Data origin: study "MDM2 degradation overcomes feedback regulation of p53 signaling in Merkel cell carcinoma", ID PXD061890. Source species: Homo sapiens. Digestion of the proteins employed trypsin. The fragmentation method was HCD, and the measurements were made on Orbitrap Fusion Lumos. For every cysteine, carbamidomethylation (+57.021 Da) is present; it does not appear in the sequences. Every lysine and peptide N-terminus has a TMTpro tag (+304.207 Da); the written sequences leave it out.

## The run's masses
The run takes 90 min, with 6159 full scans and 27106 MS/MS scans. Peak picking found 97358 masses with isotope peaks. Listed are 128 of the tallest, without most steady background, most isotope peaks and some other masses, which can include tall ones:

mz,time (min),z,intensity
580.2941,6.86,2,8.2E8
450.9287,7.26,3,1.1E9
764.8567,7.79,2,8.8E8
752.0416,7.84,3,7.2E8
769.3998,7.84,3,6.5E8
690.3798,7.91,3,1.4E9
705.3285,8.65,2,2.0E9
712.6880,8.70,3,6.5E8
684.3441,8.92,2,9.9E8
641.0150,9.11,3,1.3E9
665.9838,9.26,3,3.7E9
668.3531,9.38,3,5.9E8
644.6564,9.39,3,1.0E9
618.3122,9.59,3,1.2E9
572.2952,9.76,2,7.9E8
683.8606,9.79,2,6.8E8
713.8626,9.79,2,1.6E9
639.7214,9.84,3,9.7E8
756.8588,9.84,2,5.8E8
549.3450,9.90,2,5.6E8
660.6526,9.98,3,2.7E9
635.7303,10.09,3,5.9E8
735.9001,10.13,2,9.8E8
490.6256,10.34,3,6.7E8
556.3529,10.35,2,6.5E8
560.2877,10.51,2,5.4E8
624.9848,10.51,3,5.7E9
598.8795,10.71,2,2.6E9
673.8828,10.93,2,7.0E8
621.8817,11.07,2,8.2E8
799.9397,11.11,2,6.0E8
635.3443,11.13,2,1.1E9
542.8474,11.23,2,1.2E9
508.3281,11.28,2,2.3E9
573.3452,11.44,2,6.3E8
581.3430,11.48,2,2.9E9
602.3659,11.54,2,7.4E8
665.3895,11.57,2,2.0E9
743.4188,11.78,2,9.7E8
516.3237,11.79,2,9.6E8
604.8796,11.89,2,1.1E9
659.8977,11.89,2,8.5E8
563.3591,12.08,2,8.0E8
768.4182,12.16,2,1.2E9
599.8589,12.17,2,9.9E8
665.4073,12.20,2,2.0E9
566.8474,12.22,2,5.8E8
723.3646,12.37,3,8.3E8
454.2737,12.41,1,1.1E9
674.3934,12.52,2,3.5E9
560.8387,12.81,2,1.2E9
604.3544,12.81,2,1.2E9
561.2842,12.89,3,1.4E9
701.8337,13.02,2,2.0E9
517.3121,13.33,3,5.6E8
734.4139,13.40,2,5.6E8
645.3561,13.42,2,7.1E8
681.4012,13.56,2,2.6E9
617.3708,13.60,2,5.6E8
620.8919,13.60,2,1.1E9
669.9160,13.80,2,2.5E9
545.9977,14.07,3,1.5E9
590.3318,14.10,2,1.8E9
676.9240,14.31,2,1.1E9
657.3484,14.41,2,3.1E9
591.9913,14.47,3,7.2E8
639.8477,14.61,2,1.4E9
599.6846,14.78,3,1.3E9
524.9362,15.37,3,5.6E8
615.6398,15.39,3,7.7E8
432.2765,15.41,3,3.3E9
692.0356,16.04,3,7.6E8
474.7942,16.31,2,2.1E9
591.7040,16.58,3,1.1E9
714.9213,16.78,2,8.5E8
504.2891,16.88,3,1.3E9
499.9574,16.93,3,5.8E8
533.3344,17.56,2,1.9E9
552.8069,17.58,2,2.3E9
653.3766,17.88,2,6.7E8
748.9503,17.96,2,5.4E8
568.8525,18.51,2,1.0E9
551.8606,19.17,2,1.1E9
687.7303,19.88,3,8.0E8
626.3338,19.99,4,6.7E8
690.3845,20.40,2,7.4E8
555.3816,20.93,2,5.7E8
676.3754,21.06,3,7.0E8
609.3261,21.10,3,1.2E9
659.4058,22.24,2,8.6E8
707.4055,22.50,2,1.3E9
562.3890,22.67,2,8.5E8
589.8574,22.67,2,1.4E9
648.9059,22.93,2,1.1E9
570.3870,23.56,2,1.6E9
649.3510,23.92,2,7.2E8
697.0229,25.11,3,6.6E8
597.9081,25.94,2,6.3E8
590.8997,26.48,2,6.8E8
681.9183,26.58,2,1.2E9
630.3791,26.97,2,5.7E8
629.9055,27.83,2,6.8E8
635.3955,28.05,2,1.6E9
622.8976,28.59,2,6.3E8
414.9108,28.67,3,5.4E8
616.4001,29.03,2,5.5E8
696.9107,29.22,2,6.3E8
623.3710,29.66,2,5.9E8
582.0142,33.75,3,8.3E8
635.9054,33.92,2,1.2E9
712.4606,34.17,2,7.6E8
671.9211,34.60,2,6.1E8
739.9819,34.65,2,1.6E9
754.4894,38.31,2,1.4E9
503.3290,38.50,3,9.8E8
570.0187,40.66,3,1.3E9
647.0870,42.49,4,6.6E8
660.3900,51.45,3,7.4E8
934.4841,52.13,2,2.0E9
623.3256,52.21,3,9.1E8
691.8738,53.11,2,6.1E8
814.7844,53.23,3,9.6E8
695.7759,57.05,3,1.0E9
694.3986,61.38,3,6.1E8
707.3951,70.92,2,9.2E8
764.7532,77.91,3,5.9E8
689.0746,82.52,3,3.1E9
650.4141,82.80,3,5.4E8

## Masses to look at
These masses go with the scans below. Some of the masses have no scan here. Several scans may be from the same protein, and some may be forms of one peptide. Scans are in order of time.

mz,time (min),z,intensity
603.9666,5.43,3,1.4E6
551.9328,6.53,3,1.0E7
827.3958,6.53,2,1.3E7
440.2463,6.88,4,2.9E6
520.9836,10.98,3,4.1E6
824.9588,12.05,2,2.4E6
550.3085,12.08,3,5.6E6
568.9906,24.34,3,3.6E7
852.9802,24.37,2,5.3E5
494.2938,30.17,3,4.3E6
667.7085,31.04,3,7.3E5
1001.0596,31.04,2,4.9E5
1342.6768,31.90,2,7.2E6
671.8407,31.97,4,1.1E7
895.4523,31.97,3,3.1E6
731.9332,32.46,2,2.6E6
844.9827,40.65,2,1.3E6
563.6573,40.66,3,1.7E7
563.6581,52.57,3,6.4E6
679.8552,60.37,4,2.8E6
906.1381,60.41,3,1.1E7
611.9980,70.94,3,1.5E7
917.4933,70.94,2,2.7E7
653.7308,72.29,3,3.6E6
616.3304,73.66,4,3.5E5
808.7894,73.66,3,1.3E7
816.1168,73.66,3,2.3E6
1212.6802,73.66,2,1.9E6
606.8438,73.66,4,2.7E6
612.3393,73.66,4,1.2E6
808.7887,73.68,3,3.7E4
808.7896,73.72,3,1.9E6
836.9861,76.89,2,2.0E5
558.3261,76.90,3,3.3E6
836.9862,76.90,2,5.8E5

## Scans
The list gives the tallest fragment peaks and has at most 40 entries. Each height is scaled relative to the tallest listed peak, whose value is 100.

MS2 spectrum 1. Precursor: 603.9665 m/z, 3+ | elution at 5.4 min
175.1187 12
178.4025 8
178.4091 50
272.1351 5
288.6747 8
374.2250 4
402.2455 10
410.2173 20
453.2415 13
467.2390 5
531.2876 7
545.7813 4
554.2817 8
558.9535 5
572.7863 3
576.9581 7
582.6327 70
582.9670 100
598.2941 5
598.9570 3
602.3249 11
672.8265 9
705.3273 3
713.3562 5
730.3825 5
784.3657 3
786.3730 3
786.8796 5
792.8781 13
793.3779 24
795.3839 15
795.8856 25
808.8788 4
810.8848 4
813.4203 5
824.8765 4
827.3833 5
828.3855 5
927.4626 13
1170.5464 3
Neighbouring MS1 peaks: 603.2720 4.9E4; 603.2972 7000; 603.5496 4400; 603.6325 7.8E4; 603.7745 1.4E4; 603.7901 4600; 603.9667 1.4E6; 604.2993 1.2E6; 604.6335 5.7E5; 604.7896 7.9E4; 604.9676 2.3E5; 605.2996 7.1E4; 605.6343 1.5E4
Peak identities:
175.1187,y1
272.1351,y2-NH3
288.6747,b2++
402.2455,y3
410.2173,b4++
467.2390,b5++
531.2876,y4
582.6327,prec-CH4SO+++
582.9670,prec-CH4SO+++ isotope
598.2941,prec-NH3+++
602.3249,y5
713.3562,y6-NH3
730.3825,y6
813.4203,y7-CH4SO
927.4626,y8-CH4SO
1170.5464,y10-CH4SO
Peptide matches: {"RDQDNM[Oxidation]QAELNR": "99%"}

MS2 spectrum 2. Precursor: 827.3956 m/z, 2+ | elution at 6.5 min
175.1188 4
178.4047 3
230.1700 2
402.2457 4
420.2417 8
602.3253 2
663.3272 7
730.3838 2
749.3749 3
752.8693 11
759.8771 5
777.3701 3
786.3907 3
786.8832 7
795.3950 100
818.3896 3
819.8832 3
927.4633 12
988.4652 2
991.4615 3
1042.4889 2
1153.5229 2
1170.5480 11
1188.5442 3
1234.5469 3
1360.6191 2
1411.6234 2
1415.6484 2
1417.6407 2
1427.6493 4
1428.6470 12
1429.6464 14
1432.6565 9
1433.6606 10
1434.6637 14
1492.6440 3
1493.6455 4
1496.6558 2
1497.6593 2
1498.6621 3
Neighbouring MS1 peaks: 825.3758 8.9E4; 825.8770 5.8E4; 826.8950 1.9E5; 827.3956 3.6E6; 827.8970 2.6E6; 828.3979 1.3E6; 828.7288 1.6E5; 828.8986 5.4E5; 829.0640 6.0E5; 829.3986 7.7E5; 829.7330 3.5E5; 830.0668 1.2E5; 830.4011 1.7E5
Relative to scan 1, the neutral mass is about 156.10 Da lighter. Recurring here: scan 1's y1, y3, y5 and y6.
Peak identities:
175.1188,y1
402.2457,y3
420.2417,b1
602.3253,y5
663.3272,b3
730.3838,y6
749.3749,a4
777.3701,b4
795.3950,prec-CH4SO++
818.3896,prec-H2O++
927.4633,y8-CH4SO
988.4652,b6-CH4SO
991.4615,y8
1042.4889,y9-CH4SO
1170.5480,y10-CH4SO
1188.5442,b8-CH4SO
1234.5469,y10
Peptide matches: {"DQDNM[Oxidation]QAELNR": "90%"}

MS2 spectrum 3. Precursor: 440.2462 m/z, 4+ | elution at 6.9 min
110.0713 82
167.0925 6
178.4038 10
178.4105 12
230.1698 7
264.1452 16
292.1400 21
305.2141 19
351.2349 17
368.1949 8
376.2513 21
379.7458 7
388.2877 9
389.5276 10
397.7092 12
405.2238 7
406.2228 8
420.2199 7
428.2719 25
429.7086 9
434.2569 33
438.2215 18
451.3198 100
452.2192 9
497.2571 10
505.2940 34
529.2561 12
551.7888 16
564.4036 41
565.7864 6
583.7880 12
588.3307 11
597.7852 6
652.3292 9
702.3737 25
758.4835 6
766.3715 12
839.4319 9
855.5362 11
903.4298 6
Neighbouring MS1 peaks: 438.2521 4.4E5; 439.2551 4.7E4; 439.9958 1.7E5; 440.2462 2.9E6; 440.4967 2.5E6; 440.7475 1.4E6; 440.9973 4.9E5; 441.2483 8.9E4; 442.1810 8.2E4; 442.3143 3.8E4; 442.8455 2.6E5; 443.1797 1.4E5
Peak identities:
110.0713,imm(H)
292.1400,internal HPG
305.2141,whole tag
351.2349,y3++
379.7458,y4++
405.2238,internal PGHL
428.2719,y5++
434.2569,b1
451.3198,y1
452.2192,b5++
505.2940,b2
529.2561,b7++
564.4036,y2
588.3307,b3-CH4SO
597.7852,b8++
652.3292,b3
702.3737,b4-CH4SO
758.4835,y4
766.3715,b4
839.4319,b5-CH4SO
855.5362,y5
903.4298,b5
Peptide matches: {"EAM[Oxidation]NHPGHLK": "99%"}

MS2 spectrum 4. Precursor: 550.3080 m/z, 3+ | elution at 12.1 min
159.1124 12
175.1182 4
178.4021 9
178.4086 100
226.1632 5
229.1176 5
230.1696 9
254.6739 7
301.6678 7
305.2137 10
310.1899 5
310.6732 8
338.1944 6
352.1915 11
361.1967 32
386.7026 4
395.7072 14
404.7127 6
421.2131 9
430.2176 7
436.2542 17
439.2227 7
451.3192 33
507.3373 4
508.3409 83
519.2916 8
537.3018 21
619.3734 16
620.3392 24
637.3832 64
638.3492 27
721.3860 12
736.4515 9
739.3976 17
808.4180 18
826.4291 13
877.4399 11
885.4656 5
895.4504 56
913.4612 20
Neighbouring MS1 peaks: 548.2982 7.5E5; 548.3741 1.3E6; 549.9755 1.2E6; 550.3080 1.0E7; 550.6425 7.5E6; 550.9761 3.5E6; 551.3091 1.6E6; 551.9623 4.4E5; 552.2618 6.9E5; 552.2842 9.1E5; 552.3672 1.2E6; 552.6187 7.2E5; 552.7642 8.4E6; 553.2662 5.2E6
Peak identities:
226.1632,y1++
229.1176,internal VE
254.6739,y2++
305.2137,whole tag
310.1899,y3-H2O++
436.2542,b1
451.3192,y1
508.3409,y2
519.2916,b2-H2O
537.3018,b2
619.3734,y3-H2O
620.3392,b3-H2O
637.3832,y3
638.3492,b3
721.3860,b4-H2O
736.4515,y4
739.3976,b4
808.4180,b5-H2O
826.4291,b5
885.4656,a6
895.4504,b6-H2O
913.4612,b6
Peptide matches: {"MTTTSSVEGK": "99%"}

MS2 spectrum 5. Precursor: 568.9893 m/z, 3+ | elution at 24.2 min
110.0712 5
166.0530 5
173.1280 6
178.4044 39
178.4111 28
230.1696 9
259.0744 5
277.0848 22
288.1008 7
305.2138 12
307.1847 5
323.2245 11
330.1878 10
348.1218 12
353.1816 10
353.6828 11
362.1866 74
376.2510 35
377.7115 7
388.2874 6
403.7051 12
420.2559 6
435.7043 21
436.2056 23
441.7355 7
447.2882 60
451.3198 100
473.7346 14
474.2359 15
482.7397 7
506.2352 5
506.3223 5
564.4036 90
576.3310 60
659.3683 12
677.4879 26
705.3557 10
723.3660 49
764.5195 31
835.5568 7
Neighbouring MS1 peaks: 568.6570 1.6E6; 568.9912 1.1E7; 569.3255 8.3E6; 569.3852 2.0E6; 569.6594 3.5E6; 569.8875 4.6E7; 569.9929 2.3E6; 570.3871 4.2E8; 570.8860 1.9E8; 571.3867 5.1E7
Peak identities:
259.0744,internal EM[Oxidation]-H2O
277.0848,internal EM[Oxidation]
305.2138,whole tag
348.1218,internal AEM[Oxidation]
376.2510,b1
447.2882,b2
451.3198,y1
564.4036,y2
576.3310,b3
659.3683,b4-CH4SO
677.4879,y3
705.3557,b4-H2O
723.3660,b4
764.5195,y4
835.5568,y5
Peptide matches: {"AAEM[Oxidation]M[Oxidation]ASLLK": "99%"}

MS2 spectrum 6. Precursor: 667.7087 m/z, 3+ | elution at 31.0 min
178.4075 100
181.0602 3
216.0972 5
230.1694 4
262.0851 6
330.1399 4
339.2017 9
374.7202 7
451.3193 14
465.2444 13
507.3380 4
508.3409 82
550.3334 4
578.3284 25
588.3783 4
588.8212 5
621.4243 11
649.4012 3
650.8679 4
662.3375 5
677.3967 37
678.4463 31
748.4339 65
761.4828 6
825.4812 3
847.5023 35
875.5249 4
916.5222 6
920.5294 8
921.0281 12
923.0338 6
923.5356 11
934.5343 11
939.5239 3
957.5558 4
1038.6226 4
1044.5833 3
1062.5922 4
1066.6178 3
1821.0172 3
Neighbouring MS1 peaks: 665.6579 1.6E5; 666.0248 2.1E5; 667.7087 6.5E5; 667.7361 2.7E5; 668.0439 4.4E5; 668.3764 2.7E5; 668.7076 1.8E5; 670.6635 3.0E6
Peak identities:
216.0972,internal SQ
262.0851,internal NM[Oxidation]
330.1399,internal SQN
451.3193,y1
465.2444,b1
508.3409,y2
550.3334,a2
578.3284,b2
621.4243,y3
649.4012,a3
677.3967,b3
678.4463,y4
748.4339,b4
761.4828,y5-CH4SO
825.4812,y5
847.5023,b5
875.5249,y6-CH4SO
916.5222,b6-H2O
934.5343,b6
939.5239,y6
1044.5833,b7-H2O
1062.5922,b7
Peptide matches: {"CIVAVSQNM[Oxidation]GIGK": "99%"}

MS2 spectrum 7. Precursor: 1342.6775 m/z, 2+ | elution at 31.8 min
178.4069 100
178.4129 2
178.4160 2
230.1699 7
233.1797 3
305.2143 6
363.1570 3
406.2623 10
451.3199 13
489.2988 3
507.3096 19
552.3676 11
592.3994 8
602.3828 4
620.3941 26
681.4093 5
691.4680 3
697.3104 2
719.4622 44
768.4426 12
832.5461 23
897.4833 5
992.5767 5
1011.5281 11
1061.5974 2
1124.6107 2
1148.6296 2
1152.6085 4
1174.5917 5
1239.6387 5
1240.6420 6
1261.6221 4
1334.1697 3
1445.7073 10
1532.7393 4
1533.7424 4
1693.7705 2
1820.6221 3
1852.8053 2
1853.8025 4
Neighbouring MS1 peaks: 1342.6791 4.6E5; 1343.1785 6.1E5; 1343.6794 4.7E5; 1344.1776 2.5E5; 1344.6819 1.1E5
Peak identities:
305.2143,whole tag
406.2623,b1
451.3199,y1
489.2988,b2-H2O
507.3096,b2
552.3676,y2
592.3994,a3
602.3828,b3-H2O
620.3941,b3
681.4093,y3
691.4680,a4
719.4622,b4
768.4426,y4
832.5461,b5
897.4833,y5
992.5767,b6
1011.5281,y6
1124.6107,a7
1152.6085,b7
1174.5917,y7
1239.6387,b8
1240.6420,b8 isotope
1261.6221,y8
1334.1697,prec-NH3++
1445.7073,y10
1532.7393,y11
1533.7424,y11 isotope
1852.8053,y13
1853.8025,y13 isotope
Peptide matches: {"TTIVICCSPSSYNESETK": "99%"}

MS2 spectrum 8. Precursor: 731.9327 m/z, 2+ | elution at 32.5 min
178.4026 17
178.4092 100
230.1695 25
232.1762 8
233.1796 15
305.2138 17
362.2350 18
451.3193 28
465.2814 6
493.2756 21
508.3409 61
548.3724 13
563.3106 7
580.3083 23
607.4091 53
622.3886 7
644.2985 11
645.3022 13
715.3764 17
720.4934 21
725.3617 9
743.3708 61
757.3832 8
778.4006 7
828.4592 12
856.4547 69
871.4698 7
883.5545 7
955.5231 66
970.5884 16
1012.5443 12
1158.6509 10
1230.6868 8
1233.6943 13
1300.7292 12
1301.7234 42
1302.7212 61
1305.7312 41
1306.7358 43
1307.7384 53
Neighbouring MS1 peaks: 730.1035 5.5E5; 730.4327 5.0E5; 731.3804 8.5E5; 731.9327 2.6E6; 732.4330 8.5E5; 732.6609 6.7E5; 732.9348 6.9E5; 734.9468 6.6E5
Peak identities:
305.2138,whole tag
362.2350,b1
451.3193,y1
465.2814,a2
493.2756,b2
508.3409,y2
580.3083,b3
607.4091,y3
715.3764,a4
720.4934,y4
725.3617,b4-H2O
743.3708,b4
828.4592,a5
856.4547,b5
883.5545,y5
955.5231,b6
970.5884,y6
1012.5443,b7
Peptide matches: {"GMSYIVGK": "99%"}
Probably co-isolated: GGGSSQAETELLIPDEAGR [z=3] - b4 563.3106, y6 644.2985, y7 757.3832, b6 778.4006

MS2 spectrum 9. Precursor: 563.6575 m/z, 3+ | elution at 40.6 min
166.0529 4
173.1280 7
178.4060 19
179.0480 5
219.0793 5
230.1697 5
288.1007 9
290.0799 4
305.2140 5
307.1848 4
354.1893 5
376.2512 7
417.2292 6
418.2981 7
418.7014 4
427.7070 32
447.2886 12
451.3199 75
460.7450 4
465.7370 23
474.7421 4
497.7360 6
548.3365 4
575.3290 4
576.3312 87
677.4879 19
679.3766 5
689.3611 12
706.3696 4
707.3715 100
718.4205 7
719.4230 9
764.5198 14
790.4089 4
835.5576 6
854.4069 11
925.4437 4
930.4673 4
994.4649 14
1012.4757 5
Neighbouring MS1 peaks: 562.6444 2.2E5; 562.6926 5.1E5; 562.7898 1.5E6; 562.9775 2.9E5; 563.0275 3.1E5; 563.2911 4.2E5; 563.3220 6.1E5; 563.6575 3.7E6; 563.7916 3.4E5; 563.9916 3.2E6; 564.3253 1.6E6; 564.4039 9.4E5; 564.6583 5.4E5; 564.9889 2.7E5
Compared with scan 5, the neutral mass is about 16.00 Da lighter. Shared peaks include scan 5's b1, b2, b3, y1, y3, y4 and y5. Moved by the same mass: that scan's b4 to 707.3715.
Peak identities:
219.0793,internal M[Oxidation]A
305.2140,whole tag
376.2512,b1
447.2886,b2
451.3199,y1
548.3365,a3
576.3312,b3
677.4879,y3
679.3766,a4
689.3611,b4-H2O
707.3715,b4
764.5198,y4
790.4089,b5-CH4SO
835.5576,y5
854.4069,b5
925.4437,b6
994.4649,b7-H2O
1012.4757,b7
Peptide matches: {"AAEMM[Oxidation]ASLLK": "99%"}

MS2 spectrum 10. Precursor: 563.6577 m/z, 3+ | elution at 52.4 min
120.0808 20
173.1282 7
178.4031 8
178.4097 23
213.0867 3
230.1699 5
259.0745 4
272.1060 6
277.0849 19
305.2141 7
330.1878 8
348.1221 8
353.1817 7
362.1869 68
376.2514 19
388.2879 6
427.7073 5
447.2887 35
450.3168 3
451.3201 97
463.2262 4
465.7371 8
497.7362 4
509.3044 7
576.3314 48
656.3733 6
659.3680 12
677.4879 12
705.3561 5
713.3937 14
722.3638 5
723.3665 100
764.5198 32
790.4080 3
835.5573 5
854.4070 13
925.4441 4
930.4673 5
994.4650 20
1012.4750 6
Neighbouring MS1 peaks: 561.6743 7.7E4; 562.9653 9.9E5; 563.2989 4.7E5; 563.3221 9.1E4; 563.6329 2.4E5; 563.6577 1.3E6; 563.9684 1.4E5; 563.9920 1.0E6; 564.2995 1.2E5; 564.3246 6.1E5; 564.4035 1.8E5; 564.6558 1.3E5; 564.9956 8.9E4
The same precursor as scan 9, but 12 min later. A modification may sit on another residue here, which would move the fragments between the two sites. Recurring here: that scan's b3, b5, b6, b7, y1, y3, y4 and y5.
Peak identities:
259.0745,internal EM[Oxidation]-H2O
277.0849,internal EM[Oxidation]
305.2141,whole tag
348.1221,internal AEM[Oxidation]
376.2514,b1
447.2887,b2
451.3201,y1
576.3314,b3
659.3680,b4-CH4SO
677.4879,y3
705.3561,b4-H2O
723.3665,b4
764.5198,y4
790.4080,b5-CH4SO
835.5573,y5
854.4070,b5
925.4441,b6
994.4650,b7-H2O
1012.4750,b7
Peptide matches: {"AAEM[Oxidation]MASLLK": "99%"}

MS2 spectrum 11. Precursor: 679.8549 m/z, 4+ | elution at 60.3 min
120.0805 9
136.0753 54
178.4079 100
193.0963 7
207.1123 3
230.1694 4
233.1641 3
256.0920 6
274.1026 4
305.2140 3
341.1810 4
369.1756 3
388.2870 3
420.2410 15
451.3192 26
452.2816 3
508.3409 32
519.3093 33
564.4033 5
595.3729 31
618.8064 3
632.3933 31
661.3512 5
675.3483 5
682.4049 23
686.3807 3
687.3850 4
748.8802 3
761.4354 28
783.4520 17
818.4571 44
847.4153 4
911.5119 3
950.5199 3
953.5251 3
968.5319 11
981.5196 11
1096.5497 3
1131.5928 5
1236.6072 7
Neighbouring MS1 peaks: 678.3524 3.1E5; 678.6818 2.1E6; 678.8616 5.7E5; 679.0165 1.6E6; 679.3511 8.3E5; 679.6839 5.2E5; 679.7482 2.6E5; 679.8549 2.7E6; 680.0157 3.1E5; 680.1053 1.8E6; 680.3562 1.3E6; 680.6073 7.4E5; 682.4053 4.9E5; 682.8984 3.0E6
Peak identities:
120.0805,imm(F)
136.0753,imm(Y)
256.0920,internal N[Deamidated]GT-H2O
274.1026,internal N[Deamidated]GT
305.2140,whole tag
420.2410,b1
451.3192,y1
508.3409,y2
519.3093,b2
595.3729,y3
632.3933,b3
675.3483,y10++
682.4049,y4
761.4354,b4
783.4520,y5
818.4571,b5
911.5119,y6
950.5199,y7-H2O
953.5251,a6
968.5319,y7
981.5196,b6
1096.5497,b7
1131.5928,y8
1236.6072,b9-H2O
Peptide matches: {"DVLEGYN[Deamidated]GTIFAYGQTSSGK": "98%"}

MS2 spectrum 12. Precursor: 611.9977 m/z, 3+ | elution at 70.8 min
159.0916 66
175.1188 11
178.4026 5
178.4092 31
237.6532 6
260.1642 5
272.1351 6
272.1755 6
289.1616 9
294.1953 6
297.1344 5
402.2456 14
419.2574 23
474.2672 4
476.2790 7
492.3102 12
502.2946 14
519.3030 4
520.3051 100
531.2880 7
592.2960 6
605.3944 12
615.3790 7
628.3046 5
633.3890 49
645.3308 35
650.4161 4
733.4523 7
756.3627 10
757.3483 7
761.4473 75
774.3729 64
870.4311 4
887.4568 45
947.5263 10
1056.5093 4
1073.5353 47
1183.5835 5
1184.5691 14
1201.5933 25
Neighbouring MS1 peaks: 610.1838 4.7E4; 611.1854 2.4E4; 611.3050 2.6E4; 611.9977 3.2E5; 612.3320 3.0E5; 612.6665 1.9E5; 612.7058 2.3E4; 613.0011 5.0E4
Peak identities:
159.0916,imm(W)
175.1188,y1
272.1351,y2-NH3
289.1616,y2
402.2456,y3
419.2574,b1
492.3102,a2
502.2946,b2-H2O
520.3051,b2
531.2880,y4
592.2960,y9-H2O++
605.3944,a3
615.3790,b3-H2O
628.3046,y5-NH3
633.3890,b3
645.3308,y5
733.4523,a4
756.3627,y6-H2O
757.3483,y6-NH3
761.4473,b4
774.3729,y6
870.4311,y7-NH3
887.4568,y7
947.5263,b5
1056.5093,y8-NH3
1073.5353,y8
1183.5835,y9-H2O
1184.5691,y9-NH3
1201.5933,y9
Peptide matches: {"NTIQWLENELNR": "99%"}

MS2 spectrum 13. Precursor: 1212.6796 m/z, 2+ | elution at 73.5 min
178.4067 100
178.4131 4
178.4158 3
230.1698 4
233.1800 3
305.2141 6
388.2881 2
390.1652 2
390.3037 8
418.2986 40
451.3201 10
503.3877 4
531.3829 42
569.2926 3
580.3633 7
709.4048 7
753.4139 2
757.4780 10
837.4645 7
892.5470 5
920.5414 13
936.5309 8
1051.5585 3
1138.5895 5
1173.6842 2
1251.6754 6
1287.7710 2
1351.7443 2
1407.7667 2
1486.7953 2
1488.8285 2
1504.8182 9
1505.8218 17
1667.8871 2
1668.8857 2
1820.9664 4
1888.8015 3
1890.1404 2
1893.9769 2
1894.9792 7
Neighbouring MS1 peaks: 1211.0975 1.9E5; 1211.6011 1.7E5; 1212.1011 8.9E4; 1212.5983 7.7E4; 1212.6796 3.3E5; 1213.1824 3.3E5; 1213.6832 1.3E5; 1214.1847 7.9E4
Peak identities:
305.2141,whole tag
390.1652,internal PEY
390.3037,a1
418.2986,b1
451.3201,y1
503.3877,a2
531.3829,b2
569.2926,internal PGVLSD
580.3633,y2
709.4048,y3
757.4780,b4
837.4645,y4
892.5470,a5
920.5414,b5
936.5309,y5
1051.5585,y6
1138.5895,y7
1173.6842,b8
1251.6754,y8
1407.7667,y10
1486.7953,y11-H2O
1488.8285,b11
1504.8182,y11
1667.8871,y12
1668.8857,y12 isotope
1893.9769,y14
Peptide matches: {"LLPEYPGVLSDVQEEK": "99%"}

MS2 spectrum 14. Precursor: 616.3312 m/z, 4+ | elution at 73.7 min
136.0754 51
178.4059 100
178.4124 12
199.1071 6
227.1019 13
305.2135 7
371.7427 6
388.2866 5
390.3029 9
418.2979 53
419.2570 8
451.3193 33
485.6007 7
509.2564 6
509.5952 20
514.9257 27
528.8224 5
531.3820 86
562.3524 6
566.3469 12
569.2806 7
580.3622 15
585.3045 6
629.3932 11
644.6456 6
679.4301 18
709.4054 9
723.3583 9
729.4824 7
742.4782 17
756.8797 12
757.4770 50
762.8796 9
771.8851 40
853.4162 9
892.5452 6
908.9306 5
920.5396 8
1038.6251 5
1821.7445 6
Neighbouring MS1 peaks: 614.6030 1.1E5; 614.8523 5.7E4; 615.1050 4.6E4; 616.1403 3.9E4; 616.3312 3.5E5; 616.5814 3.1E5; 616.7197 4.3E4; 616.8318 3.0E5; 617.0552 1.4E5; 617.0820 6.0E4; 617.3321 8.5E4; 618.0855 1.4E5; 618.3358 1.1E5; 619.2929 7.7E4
Relative to scan 13, the neutral mass is about 37.95 Da heavier. Shared peaks include that scan's b1, b2, b4, b5, y1, y2 and y3.
Peak identities:
136.0754,imm(Y)
199.1071,internal PE-CO
227.1019,internal PE
305.2135,whole tag
390.3029,a1
418.2979,b1
451.3193,y1
531.3820,b2
562.3524,y2-H2O
580.3622,y2
709.4054,y3
723.3583,y10++
729.4824,a4
757.4770,b4
762.8796,y11-H2O++
771.8851,y11++
853.4162,y12++
892.5452,a5
908.9306,y13-H2O++
920.5396,b5
Peptide matches: {"LLPEYPGVLSDVQEEK, carrying a calcium ion in place of two protons (+37.947 Da) at an undetermined site": "90%"}

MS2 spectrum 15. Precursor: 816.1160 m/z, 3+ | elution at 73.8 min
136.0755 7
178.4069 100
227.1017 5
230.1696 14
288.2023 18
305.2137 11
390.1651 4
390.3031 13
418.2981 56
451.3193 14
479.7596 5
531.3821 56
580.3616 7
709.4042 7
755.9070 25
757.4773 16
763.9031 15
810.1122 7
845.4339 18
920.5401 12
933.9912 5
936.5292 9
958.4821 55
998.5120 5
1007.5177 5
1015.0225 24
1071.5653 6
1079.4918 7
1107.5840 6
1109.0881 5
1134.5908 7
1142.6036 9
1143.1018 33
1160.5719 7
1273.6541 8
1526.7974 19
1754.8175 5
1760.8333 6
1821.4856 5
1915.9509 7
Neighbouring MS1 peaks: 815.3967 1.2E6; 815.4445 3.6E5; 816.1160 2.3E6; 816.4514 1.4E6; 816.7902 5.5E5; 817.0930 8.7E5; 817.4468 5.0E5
Relative to scan 13, the neutral mass is about 21.98 Da heavier. The peaks in common include scan 13's b1, b2, b4, b5, y1, y2, y3 and y5. Shifted by that mass: that scan's y7 to 1160.5719, y8 to 1273.6541, y11 to 1526.7974, y14 to 1915.9509.
Peak identities:
136.0755,imm(Y)
227.1017,internal PE
305.2137,whole tag
390.1651,internal PEY
390.3031,a1
418.2981,b1
451.3193,y1
531.3821,b2
580.3616,y2
709.4042,y3
757.4773,b4
763.9031,y11++
810.1122,prec-H2O+++
845.4339,y12++
920.5401,b5
936.5292,y5
958.4821,y14++
1015.0225,y15++
1160.5719,y7
1273.6541,y8
1526.7974,y11
1915.9509,y14
Peptide matches: {"LLPEYPGVLSDVQEEK + a sodium ion in place of a proton (+21.982 Da) (site open)": "90%"}

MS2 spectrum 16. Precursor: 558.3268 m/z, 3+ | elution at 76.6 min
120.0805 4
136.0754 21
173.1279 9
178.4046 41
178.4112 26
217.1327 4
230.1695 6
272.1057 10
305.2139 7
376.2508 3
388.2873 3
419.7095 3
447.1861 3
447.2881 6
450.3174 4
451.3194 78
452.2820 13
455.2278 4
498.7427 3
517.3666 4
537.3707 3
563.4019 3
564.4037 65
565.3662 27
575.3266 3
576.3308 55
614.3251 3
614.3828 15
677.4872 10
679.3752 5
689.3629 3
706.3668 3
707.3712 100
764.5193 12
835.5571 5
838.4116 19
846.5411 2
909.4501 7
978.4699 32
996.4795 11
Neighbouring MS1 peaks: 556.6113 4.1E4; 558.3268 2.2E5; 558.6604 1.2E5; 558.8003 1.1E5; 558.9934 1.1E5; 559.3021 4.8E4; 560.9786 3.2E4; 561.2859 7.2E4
Relative to scan 9, this peptide measures about 15.99 Da lighter. The peaks in common include that scan's b1, b2, b3, b4, y1, y3, y4 and y5. Moved by the same mass: that scan's b5 to 838.4116, b6 to 909.4501, b7 to 996.4795.
Peak identities:
305.2139,whole tag
376.2508,b1
447.2881,b2
451.3194,y1
564.4037,y2
576.3308,b3
677.4872,y3
679.3752,a4
689.3629,b4-H2O
707.3712,b4
764.5193,y4
835.5571,y5
838.4116,b5
909.4501,b6
978.4699,b7-H2O
996.4795,b7
Peptide matches: {"AAEMMASLLK": "99%"}

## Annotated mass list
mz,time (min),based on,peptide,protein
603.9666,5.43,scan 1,RDQDNM[Oxidation]QAELNR,KIF5B
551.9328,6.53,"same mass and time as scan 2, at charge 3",DQDNM[Oxidation]QAELNR,KIF5B
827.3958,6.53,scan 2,DQDNM[Oxidation]QAELNR,KIF5B
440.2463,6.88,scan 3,EAM[Oxidation]NHPGHLK,DHFR
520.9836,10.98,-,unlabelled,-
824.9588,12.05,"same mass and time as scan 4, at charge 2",MTTTSSVEGK,DHFR (or a close relative)
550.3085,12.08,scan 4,MTTTSSVEGK,DHFR (or a close relative)
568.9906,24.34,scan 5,AAEM[Oxidation]M[Oxidation]ASLLK,KIF5B
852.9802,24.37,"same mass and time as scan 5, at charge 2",AAEM[Oxidation]M[Oxidation]ASLLK,KIF5B
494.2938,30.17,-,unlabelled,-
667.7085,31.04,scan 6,CIVAVSQNM[Oxidation]GIGK,DHFR (or a close relative)
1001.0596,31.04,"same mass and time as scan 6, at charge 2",CIVAVSQNM[Oxidation]GIGK,DHFR (or a close relative)
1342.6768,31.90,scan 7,TTIVICCSPSSYNESETK,KIF5B
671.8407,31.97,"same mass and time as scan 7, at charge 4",TTIVICCSPSSYNESETK,KIF5B
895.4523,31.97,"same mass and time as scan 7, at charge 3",TTIVICCSPSSYNESETK,KIF5B
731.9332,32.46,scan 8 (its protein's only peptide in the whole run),GMSYIVGK,NT5DC3 (rests on one peptide)
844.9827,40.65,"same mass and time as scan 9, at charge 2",AAEMM[Oxidation]ASLLK,KIF5B
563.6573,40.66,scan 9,AAEMM[Oxidation]ASLLK,KIF5B
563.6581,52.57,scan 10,AAEM[Oxidation]MASLLK,KIF5B
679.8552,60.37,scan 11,DVLEGYN[Deamidated]GTIFAYGQTSSGK,KIF5B (or a close relative)
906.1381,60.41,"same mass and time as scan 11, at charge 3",DVLEGYN[Deamidated]GTIFAYGQTSSGK,KIF5B (or a close relative)
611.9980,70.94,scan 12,NTIQWLENELNR,KIF5B
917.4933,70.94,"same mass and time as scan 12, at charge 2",NTIQWLENELNR,KIF5B
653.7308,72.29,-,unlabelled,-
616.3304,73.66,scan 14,"LLPEYPGVLSDVQEEK plus a calcium ion in place of two protons (+37.947 Da), site not determined",DHFR
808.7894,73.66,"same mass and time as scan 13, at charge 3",LLPEYPGVLSDVQEEK,DHFR
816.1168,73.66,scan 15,"LLPEYPGVLSDVQEEK and a sodium ion in place of a proton (+21.982 Da), position not fixed by the fragments",DHFR
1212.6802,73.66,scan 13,LLPEYPGVLSDVQEEK,DHFR
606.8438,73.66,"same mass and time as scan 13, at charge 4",LLPEYPGVLSDVQEEK,DHFR
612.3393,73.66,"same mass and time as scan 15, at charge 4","LLPEYPGVLSDVQEEK and a sodium ion in place of a proton (+21.982 Da), position not fixed by the fragments",DHFR
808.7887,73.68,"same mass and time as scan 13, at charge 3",LLPEYPGVLSDVQEEK,DHFR
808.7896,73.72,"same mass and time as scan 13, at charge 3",LLPEYPGVLSDVQEEK,DHFR
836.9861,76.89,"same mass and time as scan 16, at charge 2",AAEMMASLLK,KIF5B
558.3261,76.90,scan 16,AAEMMASLLK,KIF5B
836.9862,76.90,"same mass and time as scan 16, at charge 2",AAEMMASLLK,KIF5B

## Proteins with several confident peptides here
- Scans 1, 2, 5, 7, 9, 10, 11, 12 and 16: 6 peptides of Kinesin-1 heavy chain (KIF5B, P33176). These scans cover residues 72-91, 296-313, 356-367, 465-476 and 551-560 of its 963 residues. 1 of the peptides could also come from a close relative.
- Scans 3, 4, 6, 13, 14 and 15: 4 peptides of Dihydrofolate reductase (DHFR, P00374). These scans cover residues 7-19, 38-47, 124-133 and 159-174 of its 187 residues. 2 of the peptides could also come from a close relative.